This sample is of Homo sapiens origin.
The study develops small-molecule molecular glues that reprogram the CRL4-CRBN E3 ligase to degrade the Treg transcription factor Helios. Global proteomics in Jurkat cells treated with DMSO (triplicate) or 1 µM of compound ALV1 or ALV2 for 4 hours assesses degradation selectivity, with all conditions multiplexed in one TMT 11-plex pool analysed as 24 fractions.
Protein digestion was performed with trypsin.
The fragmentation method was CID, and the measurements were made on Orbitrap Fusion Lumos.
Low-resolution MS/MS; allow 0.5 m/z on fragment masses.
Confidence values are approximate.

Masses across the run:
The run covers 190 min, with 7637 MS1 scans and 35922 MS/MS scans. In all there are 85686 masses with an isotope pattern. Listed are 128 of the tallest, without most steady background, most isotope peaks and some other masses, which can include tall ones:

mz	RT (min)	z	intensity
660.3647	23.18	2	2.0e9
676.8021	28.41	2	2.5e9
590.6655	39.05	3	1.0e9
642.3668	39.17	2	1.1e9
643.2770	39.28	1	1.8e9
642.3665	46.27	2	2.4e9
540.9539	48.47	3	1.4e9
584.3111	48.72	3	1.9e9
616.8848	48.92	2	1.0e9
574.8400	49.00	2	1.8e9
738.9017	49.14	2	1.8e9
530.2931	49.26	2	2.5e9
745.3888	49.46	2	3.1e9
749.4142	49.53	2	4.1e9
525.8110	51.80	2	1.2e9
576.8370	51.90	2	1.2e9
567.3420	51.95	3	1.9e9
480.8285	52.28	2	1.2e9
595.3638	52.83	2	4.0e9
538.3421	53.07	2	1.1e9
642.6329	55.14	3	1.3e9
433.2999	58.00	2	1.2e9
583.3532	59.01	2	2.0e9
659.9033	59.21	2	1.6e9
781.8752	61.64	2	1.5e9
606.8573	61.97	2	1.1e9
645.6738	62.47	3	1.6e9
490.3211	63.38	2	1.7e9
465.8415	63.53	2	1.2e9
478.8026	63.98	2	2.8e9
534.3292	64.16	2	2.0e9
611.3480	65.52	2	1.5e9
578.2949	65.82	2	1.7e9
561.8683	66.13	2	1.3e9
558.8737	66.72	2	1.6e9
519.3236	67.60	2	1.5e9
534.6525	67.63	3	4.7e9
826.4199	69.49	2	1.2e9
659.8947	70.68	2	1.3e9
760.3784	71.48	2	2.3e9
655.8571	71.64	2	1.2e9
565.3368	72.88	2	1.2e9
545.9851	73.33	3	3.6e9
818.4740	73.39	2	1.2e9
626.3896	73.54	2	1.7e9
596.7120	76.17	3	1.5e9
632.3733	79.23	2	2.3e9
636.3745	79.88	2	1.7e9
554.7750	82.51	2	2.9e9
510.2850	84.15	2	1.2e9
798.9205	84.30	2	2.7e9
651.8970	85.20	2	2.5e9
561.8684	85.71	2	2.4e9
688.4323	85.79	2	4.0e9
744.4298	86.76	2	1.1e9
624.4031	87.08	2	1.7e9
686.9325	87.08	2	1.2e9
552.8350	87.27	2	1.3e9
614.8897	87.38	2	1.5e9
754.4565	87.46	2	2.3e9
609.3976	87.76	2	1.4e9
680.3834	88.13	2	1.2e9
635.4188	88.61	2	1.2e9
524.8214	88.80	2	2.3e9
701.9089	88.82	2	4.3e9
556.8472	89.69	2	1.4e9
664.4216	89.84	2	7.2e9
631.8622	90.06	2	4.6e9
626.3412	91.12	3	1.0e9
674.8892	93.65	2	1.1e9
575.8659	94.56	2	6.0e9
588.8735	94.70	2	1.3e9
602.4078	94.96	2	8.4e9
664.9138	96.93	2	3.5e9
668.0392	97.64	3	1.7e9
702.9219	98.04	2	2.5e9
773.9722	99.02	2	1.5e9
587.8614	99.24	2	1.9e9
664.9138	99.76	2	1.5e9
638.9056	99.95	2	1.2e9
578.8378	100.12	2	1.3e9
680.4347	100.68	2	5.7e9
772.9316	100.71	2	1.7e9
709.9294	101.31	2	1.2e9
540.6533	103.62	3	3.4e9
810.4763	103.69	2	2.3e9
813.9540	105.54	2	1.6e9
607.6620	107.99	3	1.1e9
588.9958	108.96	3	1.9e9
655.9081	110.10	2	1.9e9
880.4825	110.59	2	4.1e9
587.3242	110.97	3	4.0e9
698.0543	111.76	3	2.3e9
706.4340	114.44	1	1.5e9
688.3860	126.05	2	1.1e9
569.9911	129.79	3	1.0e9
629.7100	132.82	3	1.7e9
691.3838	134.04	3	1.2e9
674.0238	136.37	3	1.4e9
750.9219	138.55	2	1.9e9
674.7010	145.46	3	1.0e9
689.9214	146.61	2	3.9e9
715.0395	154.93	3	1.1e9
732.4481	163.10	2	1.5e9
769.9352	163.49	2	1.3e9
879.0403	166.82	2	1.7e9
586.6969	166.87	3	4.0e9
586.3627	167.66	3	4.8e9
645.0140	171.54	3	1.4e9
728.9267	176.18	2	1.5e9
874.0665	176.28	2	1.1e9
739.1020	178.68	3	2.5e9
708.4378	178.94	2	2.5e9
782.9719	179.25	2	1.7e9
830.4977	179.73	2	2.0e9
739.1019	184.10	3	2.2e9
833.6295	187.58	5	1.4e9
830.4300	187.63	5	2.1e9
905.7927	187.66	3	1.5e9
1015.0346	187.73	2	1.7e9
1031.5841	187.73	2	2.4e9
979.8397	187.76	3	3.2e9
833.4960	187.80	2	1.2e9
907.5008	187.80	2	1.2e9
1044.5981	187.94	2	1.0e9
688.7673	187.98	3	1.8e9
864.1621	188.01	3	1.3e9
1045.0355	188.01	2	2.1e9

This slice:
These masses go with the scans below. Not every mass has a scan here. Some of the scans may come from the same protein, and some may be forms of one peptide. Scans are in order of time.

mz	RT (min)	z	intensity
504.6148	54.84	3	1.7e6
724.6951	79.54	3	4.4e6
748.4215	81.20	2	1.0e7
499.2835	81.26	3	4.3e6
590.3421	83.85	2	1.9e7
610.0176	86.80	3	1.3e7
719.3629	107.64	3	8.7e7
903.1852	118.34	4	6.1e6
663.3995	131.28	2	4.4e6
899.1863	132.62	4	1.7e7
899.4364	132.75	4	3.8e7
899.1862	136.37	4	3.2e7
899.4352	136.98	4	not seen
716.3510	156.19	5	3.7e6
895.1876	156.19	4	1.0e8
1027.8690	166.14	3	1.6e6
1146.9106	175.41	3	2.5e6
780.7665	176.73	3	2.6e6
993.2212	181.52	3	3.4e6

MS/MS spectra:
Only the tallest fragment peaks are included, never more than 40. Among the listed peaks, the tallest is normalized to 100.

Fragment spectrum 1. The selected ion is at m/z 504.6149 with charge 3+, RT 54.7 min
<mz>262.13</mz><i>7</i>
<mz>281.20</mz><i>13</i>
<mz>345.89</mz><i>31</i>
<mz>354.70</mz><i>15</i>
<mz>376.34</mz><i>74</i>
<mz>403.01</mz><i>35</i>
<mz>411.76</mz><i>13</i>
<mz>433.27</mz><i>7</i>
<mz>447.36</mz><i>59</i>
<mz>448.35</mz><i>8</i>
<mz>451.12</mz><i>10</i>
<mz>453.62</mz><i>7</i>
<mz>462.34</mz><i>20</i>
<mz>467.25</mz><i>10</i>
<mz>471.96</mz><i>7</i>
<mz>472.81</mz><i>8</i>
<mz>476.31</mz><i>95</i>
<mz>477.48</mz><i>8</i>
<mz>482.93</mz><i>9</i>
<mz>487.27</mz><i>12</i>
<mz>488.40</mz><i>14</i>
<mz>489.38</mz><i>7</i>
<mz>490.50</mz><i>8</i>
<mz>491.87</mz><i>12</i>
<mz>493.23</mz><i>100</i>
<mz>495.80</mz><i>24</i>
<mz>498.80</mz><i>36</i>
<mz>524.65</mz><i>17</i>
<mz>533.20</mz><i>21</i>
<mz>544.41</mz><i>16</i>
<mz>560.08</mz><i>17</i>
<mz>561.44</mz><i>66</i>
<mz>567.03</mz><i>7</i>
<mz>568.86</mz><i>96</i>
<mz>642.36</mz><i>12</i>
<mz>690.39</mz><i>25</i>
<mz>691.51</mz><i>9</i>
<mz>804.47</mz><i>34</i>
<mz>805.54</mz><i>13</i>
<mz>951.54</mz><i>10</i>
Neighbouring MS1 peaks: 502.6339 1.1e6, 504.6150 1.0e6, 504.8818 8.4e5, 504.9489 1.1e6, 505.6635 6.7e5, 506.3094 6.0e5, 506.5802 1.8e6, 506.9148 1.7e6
What it could be: {"[TMT6plex]-AM[Oxidation]IENFNAK[TMT6plex]": 0.99}
Explained peaks:
mz,ion
281.20,y3^2 or b3^2
345.89,b4^2
354.70,y4^2
376.34,y1
403.01,b5^2
411.76,y5^2
447.36,y2
467.25,b6-H2O^2 or y6-H2O^2
476.31,y6^2 or b6^2
498.80,p-H2O^3
533.20,y7^2 or b7^2
544.41,y3-NH3
561.44,y3
568.86,b8^2
690.39,b4
691.51,b4 isotope
804.47,b5
805.54,b5 isotope
951.54,y6 or b6

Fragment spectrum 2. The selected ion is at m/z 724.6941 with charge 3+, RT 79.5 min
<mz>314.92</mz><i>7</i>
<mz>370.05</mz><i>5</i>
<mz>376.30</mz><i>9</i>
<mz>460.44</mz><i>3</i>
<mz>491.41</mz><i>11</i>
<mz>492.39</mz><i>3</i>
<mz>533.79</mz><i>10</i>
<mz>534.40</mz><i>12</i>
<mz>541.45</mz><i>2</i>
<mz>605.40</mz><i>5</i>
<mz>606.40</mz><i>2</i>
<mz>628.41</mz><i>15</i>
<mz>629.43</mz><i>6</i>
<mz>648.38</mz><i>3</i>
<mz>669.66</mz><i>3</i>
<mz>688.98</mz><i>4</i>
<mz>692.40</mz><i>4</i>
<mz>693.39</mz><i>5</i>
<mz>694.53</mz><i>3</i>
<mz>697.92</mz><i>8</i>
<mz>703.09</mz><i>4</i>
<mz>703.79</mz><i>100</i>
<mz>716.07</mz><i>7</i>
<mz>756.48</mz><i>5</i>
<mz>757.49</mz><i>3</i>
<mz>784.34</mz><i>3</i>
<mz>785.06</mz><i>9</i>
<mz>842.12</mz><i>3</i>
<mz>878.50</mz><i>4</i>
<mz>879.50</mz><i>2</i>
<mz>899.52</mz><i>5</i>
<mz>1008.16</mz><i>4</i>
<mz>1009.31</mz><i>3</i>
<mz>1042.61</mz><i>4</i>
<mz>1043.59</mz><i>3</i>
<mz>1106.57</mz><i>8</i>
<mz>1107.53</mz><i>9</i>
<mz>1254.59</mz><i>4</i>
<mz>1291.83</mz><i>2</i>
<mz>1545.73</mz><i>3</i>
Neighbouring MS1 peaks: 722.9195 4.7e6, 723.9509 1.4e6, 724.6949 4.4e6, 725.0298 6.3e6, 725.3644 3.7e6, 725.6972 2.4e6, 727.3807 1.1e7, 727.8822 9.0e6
What it could be: {"[TMT6plex]-IM[Oxidation]DSGELDFYQHDK[TMT6plex]": 0.99}
Explained peaks:
mz,ion
314.92,y3^2
376.30,y1
460.44,y5^2
491.41,y2
492.39,y2 isotope
533.79,y6^2
605.40,b3
606.40,b3 isotope
628.41,y3
629.43,y3 isotope
692.40,b4
703.79,y9-H2O^2 or y9-NH3^2
756.48,y4
757.49,y4 isotope
784.34,y11^2
842.12,y12^2
878.50,b6
879.50,b6 isotope
1106.57,b8

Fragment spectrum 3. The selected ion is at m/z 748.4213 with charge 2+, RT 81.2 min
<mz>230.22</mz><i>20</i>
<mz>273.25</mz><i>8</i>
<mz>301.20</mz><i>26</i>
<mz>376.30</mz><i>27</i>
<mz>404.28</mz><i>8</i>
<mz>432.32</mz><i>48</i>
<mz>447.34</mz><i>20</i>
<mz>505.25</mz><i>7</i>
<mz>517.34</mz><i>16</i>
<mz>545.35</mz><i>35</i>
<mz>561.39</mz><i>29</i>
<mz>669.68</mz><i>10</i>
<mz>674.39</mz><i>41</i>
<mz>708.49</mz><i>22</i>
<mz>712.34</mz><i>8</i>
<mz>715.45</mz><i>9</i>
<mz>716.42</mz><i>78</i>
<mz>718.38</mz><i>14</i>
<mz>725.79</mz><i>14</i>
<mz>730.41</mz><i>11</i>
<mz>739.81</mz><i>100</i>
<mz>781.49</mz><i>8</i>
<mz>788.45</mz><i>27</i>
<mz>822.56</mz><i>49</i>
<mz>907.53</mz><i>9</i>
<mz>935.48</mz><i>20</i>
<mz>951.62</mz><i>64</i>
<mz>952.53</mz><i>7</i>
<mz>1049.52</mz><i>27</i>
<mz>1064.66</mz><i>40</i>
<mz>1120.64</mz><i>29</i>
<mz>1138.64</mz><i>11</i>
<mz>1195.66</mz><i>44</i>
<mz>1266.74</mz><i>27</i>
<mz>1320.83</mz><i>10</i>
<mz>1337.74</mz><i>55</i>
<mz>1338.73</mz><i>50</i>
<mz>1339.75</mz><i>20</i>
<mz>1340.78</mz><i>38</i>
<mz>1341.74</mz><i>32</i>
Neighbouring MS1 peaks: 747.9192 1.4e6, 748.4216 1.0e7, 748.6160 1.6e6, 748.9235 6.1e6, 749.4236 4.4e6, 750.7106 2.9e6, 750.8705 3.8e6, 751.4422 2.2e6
Relative to scan 1, this peptide measures about 15.99 Da lighter. Recurring here: scan 1's y1, y2 and y3. Shifted by that mass: that scan's b4 to 674.39, b5 to 788.45.
What it could be: {"[TMT6plex]-AMIENFNAK[TMT6plex]": 0.99}
Explained peaks:
mz,ion
273.25,a1
301.20,b1
376.30,y1
404.28,a2
432.32,b2
447.34,y2
517.34,a3
545.35,b3
561.39,y3
674.39,b4
708.49,y4
739.81,p-H2O^2
788.45,b5
822.56,y5
907.53,a6
935.48,b6
951.62,y6
952.53,y6 isotope
1049.52,b7
1064.66,y7
1120.64,b8
1195.66,y8

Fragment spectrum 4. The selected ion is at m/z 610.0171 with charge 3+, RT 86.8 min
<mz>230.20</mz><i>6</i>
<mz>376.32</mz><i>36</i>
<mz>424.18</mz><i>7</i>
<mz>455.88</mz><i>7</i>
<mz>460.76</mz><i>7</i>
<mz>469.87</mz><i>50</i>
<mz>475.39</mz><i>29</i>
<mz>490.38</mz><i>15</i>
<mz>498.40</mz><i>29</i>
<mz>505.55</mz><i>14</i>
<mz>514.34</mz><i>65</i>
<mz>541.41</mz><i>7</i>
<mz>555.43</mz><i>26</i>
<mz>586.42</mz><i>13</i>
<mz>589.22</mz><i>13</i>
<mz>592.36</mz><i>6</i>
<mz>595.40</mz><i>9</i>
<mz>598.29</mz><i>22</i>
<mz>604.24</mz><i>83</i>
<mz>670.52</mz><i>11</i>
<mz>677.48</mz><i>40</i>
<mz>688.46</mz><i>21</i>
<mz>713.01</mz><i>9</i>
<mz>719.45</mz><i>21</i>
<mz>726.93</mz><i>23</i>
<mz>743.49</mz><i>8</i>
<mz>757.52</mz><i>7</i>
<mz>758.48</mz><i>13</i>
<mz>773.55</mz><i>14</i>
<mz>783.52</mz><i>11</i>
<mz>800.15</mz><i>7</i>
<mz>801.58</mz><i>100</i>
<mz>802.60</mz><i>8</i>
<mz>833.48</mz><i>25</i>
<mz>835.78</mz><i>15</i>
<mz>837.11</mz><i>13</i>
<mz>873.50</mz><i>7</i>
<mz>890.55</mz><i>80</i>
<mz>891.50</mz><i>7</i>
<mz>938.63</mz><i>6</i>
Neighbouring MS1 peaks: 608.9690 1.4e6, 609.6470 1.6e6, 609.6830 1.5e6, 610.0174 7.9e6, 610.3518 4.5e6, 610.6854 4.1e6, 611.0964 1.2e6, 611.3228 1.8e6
What it could be: {"[TMT6plex]-LFPTIHGNDEVK[TMT6plex]": 0.99}
Explained peaks:
mz,ion
376.32,y1
460.76,b6-H2O^2
469.87,b6^2
475.39,y2
490.38,b2
498.40,b7^2
505.55,y7-H2O^2
514.34,y7^2
555.43,b8^2
586.42,y3-H2O
677.48,b10^2
688.46,b4
719.45,y4
726.93,b11^2
743.49,y11^2
773.55,a5
783.52,b5-H2O
801.58,b5
802.60,b5 isotope
833.48,y5
873.50,y6-NH3
890.55,y6
891.50,y6 isotope
938.63,b6

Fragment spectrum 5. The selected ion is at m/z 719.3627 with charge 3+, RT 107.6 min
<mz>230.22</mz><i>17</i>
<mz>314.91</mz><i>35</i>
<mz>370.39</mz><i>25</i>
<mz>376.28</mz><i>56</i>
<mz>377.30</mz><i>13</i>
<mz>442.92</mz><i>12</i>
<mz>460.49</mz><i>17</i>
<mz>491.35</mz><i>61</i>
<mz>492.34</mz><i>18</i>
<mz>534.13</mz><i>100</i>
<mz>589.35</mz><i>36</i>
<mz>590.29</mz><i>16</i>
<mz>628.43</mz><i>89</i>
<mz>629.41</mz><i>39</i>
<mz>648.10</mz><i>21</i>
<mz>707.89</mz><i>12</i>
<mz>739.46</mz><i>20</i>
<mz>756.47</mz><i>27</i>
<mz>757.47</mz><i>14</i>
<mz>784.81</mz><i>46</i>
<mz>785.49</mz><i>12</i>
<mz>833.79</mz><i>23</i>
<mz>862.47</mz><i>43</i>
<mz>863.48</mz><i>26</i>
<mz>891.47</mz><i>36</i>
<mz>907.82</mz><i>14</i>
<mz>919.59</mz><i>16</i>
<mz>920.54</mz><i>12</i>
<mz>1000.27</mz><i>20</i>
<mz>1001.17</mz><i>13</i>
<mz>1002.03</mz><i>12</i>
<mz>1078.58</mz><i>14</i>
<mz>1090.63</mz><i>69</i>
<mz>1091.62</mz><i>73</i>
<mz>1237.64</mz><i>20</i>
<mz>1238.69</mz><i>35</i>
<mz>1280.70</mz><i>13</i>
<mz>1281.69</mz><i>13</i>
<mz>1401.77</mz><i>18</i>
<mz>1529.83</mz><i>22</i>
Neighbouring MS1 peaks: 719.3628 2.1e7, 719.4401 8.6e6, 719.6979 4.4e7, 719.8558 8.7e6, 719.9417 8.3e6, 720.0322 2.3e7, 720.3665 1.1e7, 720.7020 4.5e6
Compared with scan 2, this peptide measures about 15.99 Da lighter. Shared peaks include that scan's y1, y2, y3, y3^2, y4, y5^2, y6^2 and y11^2. Moved by the same mass: that scan's b3 to 589.35, b6 to 862.47, b8 to 1090.63.
What it could be: {"[TMT6plex]-IMDSGELDFYQHDK[TMT6plex]": 0.99}
Explained peaks:
mz,ion
314.91,y3^2
376.28,y1
377.30,y1 isotope
460.49,y5^2
491.35,y2
492.34,y2 isotope
534.13,y6^2
589.35,b3
590.29,b3 isotope
628.43,y3
629.41,y3 isotope
648.10,y8^2
739.46,y4-NH3
756.47,y4
757.47,y4 isotope
784.81,y11^2
862.47,b6
863.48,b6 isotope
907.82,y13^2
919.59,y5
1090.63,b8
1237.64,b9

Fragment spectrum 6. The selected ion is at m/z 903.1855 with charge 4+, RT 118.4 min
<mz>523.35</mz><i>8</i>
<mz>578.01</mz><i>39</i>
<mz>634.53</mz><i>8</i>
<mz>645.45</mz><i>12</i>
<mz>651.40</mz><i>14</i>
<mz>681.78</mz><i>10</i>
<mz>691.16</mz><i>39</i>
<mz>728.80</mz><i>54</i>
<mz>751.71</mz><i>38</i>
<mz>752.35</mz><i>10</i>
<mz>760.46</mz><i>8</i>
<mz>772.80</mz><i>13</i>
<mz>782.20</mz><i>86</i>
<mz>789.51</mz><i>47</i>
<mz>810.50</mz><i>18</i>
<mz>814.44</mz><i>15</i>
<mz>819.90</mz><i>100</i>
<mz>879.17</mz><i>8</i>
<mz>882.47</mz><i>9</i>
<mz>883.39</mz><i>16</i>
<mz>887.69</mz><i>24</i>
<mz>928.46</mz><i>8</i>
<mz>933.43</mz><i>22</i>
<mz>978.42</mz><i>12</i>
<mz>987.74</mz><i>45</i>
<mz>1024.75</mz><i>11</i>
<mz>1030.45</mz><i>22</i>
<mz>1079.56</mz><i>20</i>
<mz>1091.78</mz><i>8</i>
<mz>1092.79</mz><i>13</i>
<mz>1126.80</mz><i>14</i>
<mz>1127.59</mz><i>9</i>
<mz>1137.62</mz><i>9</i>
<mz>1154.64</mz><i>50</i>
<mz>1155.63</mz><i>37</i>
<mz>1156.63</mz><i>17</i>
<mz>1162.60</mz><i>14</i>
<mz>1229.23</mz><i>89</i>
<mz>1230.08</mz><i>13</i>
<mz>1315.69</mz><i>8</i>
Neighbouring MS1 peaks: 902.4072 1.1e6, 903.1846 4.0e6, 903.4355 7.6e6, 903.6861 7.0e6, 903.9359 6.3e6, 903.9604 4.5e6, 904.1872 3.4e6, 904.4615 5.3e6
What it could be: {"[TMT6plex]-NARPEDLM[Oxidation]NMQHC[Carbamidomethyl]NLLC[Carbamidomethyl]LPENYQM[Oxidation]K[TMT6plex]": 0.50, "[TMT6plex]-NARPEDLMNM[Oxidation]QHC[Carbamidomethyl]NLLC[Carbamidomethyl]LPENYQM[Oxidation]K[TMT6plex]": 0.40}
Localization is not certain.
Explained peaks, taking the likeliest candidate:
mz,ion
523.35,y2
578.01,y7^2
651.40,y3
728.80,b16^3
814.44,y4
928.46,y5
1137.62,y7-NH3
1154.64,y7
1155.63,y7 isotope
1162.60,y16^2

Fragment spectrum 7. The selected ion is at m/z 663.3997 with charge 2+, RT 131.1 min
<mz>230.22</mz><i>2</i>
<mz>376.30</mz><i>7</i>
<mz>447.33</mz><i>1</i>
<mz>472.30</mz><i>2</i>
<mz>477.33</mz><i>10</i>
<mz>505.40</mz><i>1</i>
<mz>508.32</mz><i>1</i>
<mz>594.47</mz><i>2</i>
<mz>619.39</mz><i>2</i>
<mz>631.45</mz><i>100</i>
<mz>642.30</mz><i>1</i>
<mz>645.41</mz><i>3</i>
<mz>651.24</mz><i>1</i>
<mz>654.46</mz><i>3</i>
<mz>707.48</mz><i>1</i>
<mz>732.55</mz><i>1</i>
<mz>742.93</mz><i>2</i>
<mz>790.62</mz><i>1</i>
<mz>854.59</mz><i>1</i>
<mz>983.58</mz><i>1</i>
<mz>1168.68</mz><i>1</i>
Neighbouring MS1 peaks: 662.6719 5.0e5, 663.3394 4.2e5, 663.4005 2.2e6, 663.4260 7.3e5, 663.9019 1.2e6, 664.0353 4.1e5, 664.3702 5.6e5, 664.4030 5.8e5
What it could be: {"[TMT6plex]-LEM[Oxidation]IFAK[TMT6plex]": 0.90}
Explained peaks:
mz,ion
376.30,y1
447.33,y2
472.30,b2
594.47,y3
619.39,b3
654.46,p-H2O^2

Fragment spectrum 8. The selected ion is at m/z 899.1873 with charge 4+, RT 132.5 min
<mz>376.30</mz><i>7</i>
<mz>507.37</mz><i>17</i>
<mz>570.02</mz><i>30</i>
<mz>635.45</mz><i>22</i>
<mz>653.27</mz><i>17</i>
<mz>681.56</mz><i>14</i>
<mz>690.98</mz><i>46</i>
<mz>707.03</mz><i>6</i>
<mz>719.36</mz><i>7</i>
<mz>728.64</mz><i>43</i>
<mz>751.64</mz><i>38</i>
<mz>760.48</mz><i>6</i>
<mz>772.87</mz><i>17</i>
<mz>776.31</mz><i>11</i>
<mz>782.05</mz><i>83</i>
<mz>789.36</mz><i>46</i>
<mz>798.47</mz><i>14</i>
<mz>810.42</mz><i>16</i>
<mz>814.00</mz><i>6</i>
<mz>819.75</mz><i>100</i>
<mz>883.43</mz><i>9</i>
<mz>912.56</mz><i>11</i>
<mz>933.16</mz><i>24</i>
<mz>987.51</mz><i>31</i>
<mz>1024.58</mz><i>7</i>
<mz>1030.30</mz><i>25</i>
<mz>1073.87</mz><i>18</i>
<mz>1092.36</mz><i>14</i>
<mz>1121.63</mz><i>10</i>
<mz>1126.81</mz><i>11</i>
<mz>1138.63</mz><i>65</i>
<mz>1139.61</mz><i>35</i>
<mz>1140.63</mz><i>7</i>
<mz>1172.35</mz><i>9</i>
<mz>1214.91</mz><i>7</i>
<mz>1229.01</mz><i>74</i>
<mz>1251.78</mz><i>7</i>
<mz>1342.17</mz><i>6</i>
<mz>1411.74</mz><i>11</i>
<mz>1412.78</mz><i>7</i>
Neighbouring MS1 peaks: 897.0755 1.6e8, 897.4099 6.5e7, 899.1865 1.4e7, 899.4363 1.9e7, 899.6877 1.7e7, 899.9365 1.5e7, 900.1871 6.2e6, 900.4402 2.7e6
What it could be: {"[TMT6plex]-NARPEDLMNM[Oxidation]QHC[Carbamidomethyl]NLLC[Carbamidomethyl]LPENYQMK[TMT6plex]": 0.45, "[TMT6plex]-NARPEDLM[Oxidation]NMQHC[Carbamidomethyl]NLLC[Carbamidomethyl]LPENYQMK[TMT6plex]": 0.45}
Localization is not certain.
Explained peaks, taking the likeliest candidate:
mz,ion
376.30,y1
507.37,y2
570.02,y7^2
635.45,y3
653.27,b14^3
690.98,b15^3
728.64,b16^3
782.05,b17^3
798.47,y4
819.75,b18^3 or y11^2
912.56,y5 or b6
933.16,b21^3 or y20^3
987.51,b22^3
1024.58,y6-NH3
1073.87,b24^3
1092.36,b16^2
1121.63,y7-NH3
1138.63,y7
1139.61,y7 isotope
1172.35,b17^2
1229.01,b18^2
1251.78,y8
1411.74,y9
1412.78,y9 isotope

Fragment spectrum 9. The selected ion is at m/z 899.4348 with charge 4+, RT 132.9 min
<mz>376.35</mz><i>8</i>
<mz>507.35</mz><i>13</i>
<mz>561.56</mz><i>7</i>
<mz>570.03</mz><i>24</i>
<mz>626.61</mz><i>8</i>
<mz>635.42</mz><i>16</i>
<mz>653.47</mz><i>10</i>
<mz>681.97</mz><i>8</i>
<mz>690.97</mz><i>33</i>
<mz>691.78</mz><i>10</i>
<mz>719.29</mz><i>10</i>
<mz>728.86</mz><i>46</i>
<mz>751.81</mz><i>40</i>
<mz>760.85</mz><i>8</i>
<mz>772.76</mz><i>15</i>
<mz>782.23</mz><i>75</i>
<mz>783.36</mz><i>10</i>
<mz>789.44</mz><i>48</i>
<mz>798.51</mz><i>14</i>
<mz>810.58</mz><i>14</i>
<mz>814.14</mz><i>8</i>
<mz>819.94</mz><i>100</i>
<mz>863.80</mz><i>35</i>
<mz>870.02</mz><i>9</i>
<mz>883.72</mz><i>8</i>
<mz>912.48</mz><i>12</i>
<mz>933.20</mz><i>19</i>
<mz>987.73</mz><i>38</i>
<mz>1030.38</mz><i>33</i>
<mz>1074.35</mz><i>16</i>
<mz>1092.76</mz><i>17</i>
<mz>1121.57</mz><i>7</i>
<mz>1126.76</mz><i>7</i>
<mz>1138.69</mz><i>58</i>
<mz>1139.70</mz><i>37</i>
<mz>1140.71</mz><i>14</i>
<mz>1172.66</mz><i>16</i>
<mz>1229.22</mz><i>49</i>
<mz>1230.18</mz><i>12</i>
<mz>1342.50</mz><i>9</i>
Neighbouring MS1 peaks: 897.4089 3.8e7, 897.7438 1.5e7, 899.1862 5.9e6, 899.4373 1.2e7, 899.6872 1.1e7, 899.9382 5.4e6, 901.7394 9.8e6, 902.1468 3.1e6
What it could be: {"[TMT6plex]-N[Deamidated]ARPEDLMNM[Oxidation]QHC[Carbamidomethyl]NLLC[Carbamidomethyl]LPENYQMK[TMT6plex]": 0.40, "[TMT6plex]-NARPEDLMNM[Oxidation]QHC[Carbamidomethyl]N[Deamidated]LLC[Carbamidomethyl]LPENYQMK[TMT6plex]": 0.20, "[TMT6plex]-NARPEDLMN[Deamidated]M[Oxidation]QHC[Carbamidomethyl]NLLC[Carbamidomethyl]LPENYQMK[TMT6plex]": 0.15, "[TMT6plex]-NARPEDLM[Oxidation]NMQHC[Carbamidomethyl]N[Deamidated]LLC[Carbamidomethyl]LPENYQMK[TMT6plex]": 0.10, "something else": 0.15}
Localization is not certain.
Explained peaks, taking the likeliest candidate:
mz,ion
376.35,y1
507.35,y2
570.03,y7^2
626.61,y8^2
635.42,y3
653.47,b14^3
728.86,b16^3
782.23,b17^3
798.51,y4 or b5
912.48,y5
933.20,y20^3 or b21^3
987.73,b22^3
1030.38,b23^3
1092.76,b16^2
1121.57,y7-NH3
1138.69,y7
1139.70,y7 isotope
1172.66,b17^2
1229.22,b18^2
1342.50,b20^2

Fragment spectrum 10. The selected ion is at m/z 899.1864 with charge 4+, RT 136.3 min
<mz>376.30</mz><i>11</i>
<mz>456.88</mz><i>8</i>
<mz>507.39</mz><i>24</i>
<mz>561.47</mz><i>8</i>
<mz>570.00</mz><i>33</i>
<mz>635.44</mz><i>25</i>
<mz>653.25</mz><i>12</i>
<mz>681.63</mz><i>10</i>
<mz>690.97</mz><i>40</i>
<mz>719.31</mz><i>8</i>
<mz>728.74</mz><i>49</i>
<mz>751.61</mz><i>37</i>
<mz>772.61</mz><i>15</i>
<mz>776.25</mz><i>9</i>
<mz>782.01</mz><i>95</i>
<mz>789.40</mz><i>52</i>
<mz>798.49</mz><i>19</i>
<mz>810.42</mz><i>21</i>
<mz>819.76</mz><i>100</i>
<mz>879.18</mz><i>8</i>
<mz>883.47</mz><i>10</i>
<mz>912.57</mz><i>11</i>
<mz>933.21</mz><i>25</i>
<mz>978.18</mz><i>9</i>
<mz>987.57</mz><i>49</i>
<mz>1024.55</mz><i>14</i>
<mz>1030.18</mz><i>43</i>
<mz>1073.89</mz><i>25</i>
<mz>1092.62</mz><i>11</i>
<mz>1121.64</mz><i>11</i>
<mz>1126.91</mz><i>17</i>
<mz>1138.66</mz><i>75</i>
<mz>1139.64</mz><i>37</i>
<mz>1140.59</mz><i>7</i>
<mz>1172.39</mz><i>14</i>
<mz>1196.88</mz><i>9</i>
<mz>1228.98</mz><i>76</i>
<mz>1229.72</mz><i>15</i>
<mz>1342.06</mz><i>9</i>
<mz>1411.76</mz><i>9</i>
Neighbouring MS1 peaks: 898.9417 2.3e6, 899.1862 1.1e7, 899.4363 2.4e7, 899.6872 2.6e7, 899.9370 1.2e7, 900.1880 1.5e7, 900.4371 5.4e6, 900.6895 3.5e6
What it could be: {"[TMT6plex]-NARPEDLMNM[Oxidation]QHC[Carbamidomethyl]NLLC[Carbamidomethyl]LPENYQMK[TMT6plex]": 0.60, "[TMT6plex]-NARPEDLM[Oxidation]NMQHC[Carbamidomethyl]NLLC[Carbamidomethyl]LPENYQMK[TMT6plex]": 0.40}
Localization is not certain.
Explained peaks, taking the likeliest candidate:
mz,ion
376.30,y1
456.88,b6^2 or y5^2
507.39,y2
570.00,y7^2
635.44,y3
653.25,b14^3
690.97,b15^3
728.74,b16^3
782.01,b17^3
798.49,y4
819.76,b18^3 or y11^2
912.57,y5 or b6
933.21,y20^3 or b21^3
987.57,b22^3
1030.18,b23^3
1073.89,b24^3
1121.64,y7-NH3
1138.66,y7
1139.64,y7 isotope
1172.39,b17^2
1228.98,b18^2
1342.06,y19^2 or b20^2
1411.76,y9

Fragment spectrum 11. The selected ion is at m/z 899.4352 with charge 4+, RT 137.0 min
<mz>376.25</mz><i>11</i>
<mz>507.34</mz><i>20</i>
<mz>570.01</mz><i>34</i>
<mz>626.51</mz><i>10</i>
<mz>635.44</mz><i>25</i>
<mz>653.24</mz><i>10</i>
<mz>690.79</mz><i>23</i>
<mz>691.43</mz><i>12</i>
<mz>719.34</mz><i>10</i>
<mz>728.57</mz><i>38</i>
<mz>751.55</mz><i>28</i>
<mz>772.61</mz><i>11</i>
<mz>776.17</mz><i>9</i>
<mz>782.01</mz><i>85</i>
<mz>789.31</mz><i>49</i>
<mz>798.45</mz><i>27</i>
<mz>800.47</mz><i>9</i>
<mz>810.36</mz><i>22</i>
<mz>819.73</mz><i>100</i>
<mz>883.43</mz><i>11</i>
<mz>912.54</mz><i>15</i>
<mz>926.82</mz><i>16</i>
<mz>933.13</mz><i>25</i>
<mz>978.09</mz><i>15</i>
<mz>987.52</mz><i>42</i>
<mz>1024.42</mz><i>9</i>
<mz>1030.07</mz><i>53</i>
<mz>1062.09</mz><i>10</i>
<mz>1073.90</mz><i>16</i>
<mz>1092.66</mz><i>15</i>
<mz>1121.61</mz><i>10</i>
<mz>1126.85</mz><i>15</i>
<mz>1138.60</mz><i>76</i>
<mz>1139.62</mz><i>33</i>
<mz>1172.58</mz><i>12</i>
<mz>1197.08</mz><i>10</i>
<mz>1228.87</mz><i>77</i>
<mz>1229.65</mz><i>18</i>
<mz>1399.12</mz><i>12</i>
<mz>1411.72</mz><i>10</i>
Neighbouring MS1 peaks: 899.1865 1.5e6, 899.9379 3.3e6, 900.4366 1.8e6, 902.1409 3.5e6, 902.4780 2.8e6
What it could be: {"[TMT6plex]-NARPEDLMNM[Oxidation]QHC[Carbamidomethyl]N[Deamidated]LLC[Carbamidomethyl]LPENYQMK[TMT6plex]": 0.20, "[TMT6plex]-N[Deamidated]ARPEDLMNM[Oxidation]QHC[Carbamidomethyl]NLLC[Carbamidomethyl]LPENYQMK[TMT6plex]": 0.20, "[TMT6plex]-N[Deamidated]ARPEDLM[Oxidation]NMQHC[Carbamidomethyl]NLLC[Carbamidomethyl]LPENYQMK[TMT6plex]": 0.15, "[TMT6plex]-NARPEDLMN[Deamidated]M[Oxidation]QHC[Carbamidomethyl]NLLC[Carbamidomethyl]LPENYQMK[TMT6plex]": 0.15, "something else": 0.30}
Localization is not certain.
Explained peaks, taking the likeliest candidate:
mz,ion
376.25,y1
507.34,y2
570.01,y7^2
626.51,y8^2
635.44,y3
782.01,b17^3
798.45,y4
819.73,b18^3 or y11^2
912.54,y5 or b6
987.52,b22^3
1030.07,b23^3
1073.90,b24^3
1092.66,b16^2
1121.61,y7-NH3
1138.60,y7
1139.62,y7 isotope
1172.58,b17^2
1228.87,b18^2
1399.12,b21^2
1411.72,y9

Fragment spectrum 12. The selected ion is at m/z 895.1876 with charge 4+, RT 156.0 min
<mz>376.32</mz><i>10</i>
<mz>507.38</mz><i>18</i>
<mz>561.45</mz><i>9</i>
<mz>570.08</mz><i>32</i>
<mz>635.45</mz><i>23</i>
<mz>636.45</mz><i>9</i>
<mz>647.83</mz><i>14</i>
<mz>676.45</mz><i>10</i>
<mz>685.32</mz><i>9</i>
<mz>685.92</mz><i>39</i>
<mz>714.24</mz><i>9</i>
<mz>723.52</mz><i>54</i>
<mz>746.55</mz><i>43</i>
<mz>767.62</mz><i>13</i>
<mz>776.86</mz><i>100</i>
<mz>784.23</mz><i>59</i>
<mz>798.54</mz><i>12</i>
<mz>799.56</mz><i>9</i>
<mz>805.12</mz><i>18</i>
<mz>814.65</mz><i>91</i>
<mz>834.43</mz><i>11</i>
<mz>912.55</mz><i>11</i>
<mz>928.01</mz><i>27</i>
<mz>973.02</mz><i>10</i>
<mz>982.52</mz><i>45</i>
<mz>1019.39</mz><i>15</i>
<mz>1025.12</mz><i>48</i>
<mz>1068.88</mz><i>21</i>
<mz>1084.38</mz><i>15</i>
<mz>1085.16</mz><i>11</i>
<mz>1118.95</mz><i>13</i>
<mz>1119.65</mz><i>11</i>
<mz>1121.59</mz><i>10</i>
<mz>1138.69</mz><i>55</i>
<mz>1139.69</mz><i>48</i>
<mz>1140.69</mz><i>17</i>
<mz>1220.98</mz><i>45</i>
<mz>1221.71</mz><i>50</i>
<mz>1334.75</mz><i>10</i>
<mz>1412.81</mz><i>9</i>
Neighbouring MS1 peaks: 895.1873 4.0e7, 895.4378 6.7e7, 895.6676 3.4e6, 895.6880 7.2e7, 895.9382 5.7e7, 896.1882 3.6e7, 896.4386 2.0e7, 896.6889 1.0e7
What it could be: {"[TMT6plex]-NARPEDLMNMQHC[Carbamidomethyl]NLLC[Carbamidomethyl]LPENYQMK[TMT6plex]": 0.90}
Explained peaks:
mz,ion
376.32,y1
507.38,y2
570.08,y7^2
635.45,y3
636.45,y3 isotope
647.83,b14^3
723.52,b16^3
798.54,y4
912.55,y5 or b6
1025.12,y14^2
1084.38,b16^2
1121.59,y7-NH3
1138.69,y7
1139.69,y7 isotope
1220.98,b18^2

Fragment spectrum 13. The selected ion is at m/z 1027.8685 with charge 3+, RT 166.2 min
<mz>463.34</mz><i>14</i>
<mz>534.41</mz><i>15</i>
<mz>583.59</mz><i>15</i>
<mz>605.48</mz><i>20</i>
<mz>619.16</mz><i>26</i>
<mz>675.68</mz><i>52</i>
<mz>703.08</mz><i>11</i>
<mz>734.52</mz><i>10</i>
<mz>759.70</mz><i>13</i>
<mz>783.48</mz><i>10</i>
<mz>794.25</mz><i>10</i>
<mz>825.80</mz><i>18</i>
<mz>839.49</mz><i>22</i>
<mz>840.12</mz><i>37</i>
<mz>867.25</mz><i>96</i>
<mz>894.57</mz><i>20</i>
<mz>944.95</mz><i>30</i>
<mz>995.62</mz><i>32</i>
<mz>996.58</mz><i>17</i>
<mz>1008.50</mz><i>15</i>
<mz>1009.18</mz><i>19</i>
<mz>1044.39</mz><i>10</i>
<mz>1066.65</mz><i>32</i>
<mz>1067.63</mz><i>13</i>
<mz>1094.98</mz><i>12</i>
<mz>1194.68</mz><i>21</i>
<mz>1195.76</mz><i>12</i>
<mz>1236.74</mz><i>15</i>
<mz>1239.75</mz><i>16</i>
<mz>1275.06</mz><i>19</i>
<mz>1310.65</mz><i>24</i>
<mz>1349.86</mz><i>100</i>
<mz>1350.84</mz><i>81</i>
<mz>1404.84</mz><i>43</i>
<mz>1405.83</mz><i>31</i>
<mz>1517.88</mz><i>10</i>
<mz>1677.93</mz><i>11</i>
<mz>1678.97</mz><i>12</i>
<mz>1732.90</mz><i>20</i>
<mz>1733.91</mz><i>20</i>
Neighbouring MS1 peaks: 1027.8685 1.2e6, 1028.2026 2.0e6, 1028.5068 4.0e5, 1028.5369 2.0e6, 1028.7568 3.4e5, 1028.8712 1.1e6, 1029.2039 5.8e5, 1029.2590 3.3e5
What it could be: {"[TMT6plex]-LFREEFNALPAC[Carbamidomethyl]PIQATC[Carbamidomethyl]EAASK[TMT6plex]": 0.99}
Explained peaks:
mz,ion
463.34,y2
534.41,y3
583.59,b7^2
605.48,y4
619.16,b8^2
675.68,b9^2
703.08,y11^2
734.52,y5
759.70,b11^2
839.49,b12^2
867.25,y14^2
894.57,y6
944.95,b14^2
995.62,y7
996.58,y7 isotope
1008.50,b15^2
1044.39,b16^2
1066.65,y8
1067.63,y8 isotope
1094.98,b17^2
1194.68,y9
1195.76,y9 isotope
1236.74,b8
1275.06,b20^2
1349.86,b9
1350.84,b9 isotope
1404.84,y11
1405.83,y11 isotope
1517.88,b11
1677.93,b12
1678.97,b12 isotope
1732.90,y14
1733.91,y14 isotope

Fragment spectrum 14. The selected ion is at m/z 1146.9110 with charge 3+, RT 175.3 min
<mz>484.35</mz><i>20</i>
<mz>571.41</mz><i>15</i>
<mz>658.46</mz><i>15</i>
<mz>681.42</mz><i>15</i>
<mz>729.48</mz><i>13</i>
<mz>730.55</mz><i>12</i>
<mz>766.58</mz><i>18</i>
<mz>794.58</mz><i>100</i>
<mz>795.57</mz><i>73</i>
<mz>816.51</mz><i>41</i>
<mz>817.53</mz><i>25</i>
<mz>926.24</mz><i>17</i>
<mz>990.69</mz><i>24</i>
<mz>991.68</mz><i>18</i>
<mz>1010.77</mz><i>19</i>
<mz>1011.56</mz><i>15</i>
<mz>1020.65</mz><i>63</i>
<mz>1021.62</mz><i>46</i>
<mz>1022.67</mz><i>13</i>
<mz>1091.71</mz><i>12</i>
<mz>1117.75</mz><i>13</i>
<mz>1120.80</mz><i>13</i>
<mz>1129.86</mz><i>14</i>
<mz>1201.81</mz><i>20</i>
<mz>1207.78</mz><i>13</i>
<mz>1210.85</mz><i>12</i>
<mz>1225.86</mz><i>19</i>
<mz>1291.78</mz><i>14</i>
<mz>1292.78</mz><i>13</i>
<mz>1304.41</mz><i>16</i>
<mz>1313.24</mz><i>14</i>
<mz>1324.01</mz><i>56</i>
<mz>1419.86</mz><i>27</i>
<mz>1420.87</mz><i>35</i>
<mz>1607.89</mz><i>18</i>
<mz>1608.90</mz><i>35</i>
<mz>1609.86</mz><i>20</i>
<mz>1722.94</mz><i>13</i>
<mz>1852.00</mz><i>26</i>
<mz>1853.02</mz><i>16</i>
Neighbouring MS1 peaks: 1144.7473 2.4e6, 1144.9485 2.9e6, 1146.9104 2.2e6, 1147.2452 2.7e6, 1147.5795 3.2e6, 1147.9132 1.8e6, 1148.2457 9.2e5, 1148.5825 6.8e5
What it could be: {"[TMT6plex]-SYSNIPVTSLQGMNEGPNNSVGFSASSPVLR": 0.90}
Explained peaks:
mz,ion
484.35,y4
571.41,y5
658.46,y6
681.42,b4
729.48,y7
766.58,y15^2
794.58,b5
816.51,y8
817.53,y8 isotope
926.24,b15^2
990.69,b7
991.68,b7 isotope
1010.77,y20^2
1020.65,y10
1021.62,y10 isotope
1091.71,b8
1291.78,b10
1292.78,b10 isotope
1419.86,b11
1607.89,b13

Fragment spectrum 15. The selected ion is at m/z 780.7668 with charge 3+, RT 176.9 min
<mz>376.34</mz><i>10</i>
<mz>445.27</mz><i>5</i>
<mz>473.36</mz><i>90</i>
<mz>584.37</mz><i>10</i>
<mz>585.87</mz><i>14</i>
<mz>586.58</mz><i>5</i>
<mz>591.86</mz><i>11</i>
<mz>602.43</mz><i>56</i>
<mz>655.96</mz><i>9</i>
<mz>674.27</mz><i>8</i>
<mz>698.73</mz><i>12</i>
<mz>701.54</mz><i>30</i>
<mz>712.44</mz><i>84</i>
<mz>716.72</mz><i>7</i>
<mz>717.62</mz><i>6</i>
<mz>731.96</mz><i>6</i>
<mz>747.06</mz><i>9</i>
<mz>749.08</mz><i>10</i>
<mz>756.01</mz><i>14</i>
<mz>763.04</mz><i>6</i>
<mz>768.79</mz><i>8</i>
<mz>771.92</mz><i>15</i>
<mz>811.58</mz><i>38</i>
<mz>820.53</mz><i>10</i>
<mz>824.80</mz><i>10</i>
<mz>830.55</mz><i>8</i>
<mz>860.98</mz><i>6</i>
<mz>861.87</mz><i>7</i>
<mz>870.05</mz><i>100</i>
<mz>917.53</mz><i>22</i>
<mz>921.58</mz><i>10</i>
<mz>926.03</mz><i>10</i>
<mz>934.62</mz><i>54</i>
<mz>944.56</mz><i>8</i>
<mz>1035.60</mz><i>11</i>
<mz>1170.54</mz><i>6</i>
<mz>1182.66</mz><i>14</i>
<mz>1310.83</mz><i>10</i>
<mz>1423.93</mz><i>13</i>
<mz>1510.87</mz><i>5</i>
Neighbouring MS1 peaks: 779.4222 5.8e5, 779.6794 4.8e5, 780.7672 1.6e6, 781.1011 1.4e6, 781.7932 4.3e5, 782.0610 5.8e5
What it could be: {"[TMT6plex]-LYSNTLNFQISEVEPK[TMT6plex]": 0.99}
Explained peaks:
mz,ion
376.34,y1
473.36,y2
584.37,y3-H2O
591.86,b8^2
602.43,y3
655.96,b9^2
701.54,y4
712.44,b10^2
747.06,b11-H2O^2
756.01,b11^2
811.58,b12-H2O^2
820.53,b12^2
830.55,y5
860.98,b13-H2O^2
870.05,b13^2
917.53,y6
921.58,b6
934.62,b14^2
1035.60,b7
1182.66,b8
1310.83,b9
1423.93,b10
1510.87,b11

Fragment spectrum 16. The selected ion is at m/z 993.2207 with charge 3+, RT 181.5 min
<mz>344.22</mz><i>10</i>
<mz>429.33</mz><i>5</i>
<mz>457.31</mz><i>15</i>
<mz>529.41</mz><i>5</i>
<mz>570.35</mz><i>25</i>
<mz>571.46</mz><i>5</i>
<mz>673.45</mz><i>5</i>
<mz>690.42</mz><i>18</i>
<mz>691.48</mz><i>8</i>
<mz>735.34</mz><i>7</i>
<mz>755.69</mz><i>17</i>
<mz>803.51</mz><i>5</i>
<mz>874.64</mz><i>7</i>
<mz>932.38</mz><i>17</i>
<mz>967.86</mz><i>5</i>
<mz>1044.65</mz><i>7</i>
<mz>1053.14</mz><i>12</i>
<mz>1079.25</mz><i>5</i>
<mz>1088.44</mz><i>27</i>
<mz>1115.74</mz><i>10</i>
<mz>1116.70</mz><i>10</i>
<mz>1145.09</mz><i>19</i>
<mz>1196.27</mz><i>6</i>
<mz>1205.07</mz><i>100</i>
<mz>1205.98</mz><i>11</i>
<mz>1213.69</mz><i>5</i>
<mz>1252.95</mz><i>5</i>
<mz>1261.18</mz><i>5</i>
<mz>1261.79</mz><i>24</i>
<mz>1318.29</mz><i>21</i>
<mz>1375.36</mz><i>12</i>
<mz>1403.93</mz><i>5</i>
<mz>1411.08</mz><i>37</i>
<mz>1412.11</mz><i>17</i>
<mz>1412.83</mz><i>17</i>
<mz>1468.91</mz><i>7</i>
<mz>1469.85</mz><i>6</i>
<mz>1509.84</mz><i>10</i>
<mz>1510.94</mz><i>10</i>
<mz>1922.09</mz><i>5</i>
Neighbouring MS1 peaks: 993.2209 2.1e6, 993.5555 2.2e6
What it could be: {"[TMT6plex]-NLLPAYRPNLSPPAEAGLALPPTGYR": 0.90}
Explained peaks:
mz,ion
344.22,b1
429.33,a2
457.31,b2
529.41,b7^2
570.35,b3
571.46,b3 isotope
673.45,y6-NH3
690.42,y6
755.69,y15^2
803.51,y7
874.64,y8
932.38,b15^2
967.86,b16^2
1044.65,y10
1079.25,b19-H2O^2
1088.44,b19^2
1115.74,y11
1145.09,b20^2
1205.07,y23^2
1261.18,y24^2
1412.83,y14
1468.91,b11
1469.85,b11 isotope
1509.84,y15
1510.94,y15 isotope

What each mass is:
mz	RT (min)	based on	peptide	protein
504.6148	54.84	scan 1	[TMT6plex]-AM[Oxidation]IENFNAK[TMT6plex]	NAA10 (or a close relative)
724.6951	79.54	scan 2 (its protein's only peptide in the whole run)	[TMT6plex]-IM[Oxidation]DSGELDFYQHDK[TMT6plex]	GMEB2 (rests on one peptide)
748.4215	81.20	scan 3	[TMT6plex]-AMIENFNAK[TMT6plex]	NAA10 (or a close relative)
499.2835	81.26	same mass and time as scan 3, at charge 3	[TMT6plex]-AMIENFNAK[TMT6plex]	NAA10 (or a close relative)
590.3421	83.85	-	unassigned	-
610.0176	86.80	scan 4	[TMT6plex]-LFPTIHGNDEVK[TMT6plex]	MCM6
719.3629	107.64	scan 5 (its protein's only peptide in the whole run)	[TMT6plex]-IMDSGELDFYQHDK[TMT6plex]	GMEB2 (rests on one peptide)
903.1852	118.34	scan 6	[TMT6plex]-NARPEDLM[Oxidation]NMQHC[Carbamidomethyl]NLLC[Carbamidomethyl]LPENYQM[Oxidation]K[TMT6plex] (site uncertain)	NAA10
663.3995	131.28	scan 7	[TMT6plex]-LEM[Oxidation]IFAK[TMT6plex]	CLASP2
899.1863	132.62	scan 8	[TMT6plex]-NARPEDLMNM[Oxidation]QHC[Carbamidomethyl]NLLC[Carbamidomethyl]LPENYQMK[TMT6plex] (site uncertain)	NAA10
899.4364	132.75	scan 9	[TMT6plex]-N[Deamidated]ARPEDLMNM[Oxidation]QHC[Carbamidomethyl]NLLC[Carbamidomethyl]LPENYQMK[TMT6plex] (only a guess)	NAA10, if the peptide is right
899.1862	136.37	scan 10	[TMT6plex]-NARPEDLMNM[Oxidation]QHC[Carbamidomethyl]NLLC[Carbamidomethyl]LPENYQMK[TMT6plex] (site uncertain)	NAA10
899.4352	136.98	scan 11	[TMT6plex]-NARPEDLMNM[Oxidation]QHC[Carbamidomethyl]N[Deamidated]LLC[Carbamidomethyl]LPENYQMK[TMT6plex] (only a guess)	NAA10, if the peptide is right
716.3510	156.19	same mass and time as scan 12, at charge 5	[TMT6plex]-NARPEDLMNMQHC[Carbamidomethyl]NLLC[Carbamidomethyl]LPENYQMK[TMT6plex]	NAA10
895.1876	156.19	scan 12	[TMT6plex]-NARPEDLMNMQHC[Carbamidomethyl]NLLC[Carbamidomethyl]LPENYQMK[TMT6plex]	NAA10
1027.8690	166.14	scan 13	[TMT6plex]-LFREEFNALPAC[Carbamidomethyl]PIQATC[Carbamidomethyl]EAASK[TMT6plex]	PTPRA
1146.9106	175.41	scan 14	[TMT6plex]-SYSNIPVTSLQGMNEGPNNSVGFSASSPVLR	NCOA1
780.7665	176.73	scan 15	[TMT6plex]-LYSNTLNFQISEVEPK[TMT6plex]	NAA10 (or a close relative)
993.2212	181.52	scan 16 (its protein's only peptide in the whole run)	[TMT6plex]-NLLPAYRPNLSPPAEAGLALPPTGYR	ZNF687 (rests on one peptide)

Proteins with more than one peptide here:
- Scans 1, 3, 6, 8, 10, 12 and 15: 3 peptides of N-alpha-acetyltransferase 10 (NAA10, P41227). These scans cover residues 5-29, 97-105 and 121-136 of its 235 residues. 2 of the peptides could also come from a close relative. Scans 9 and 11 may belong here too.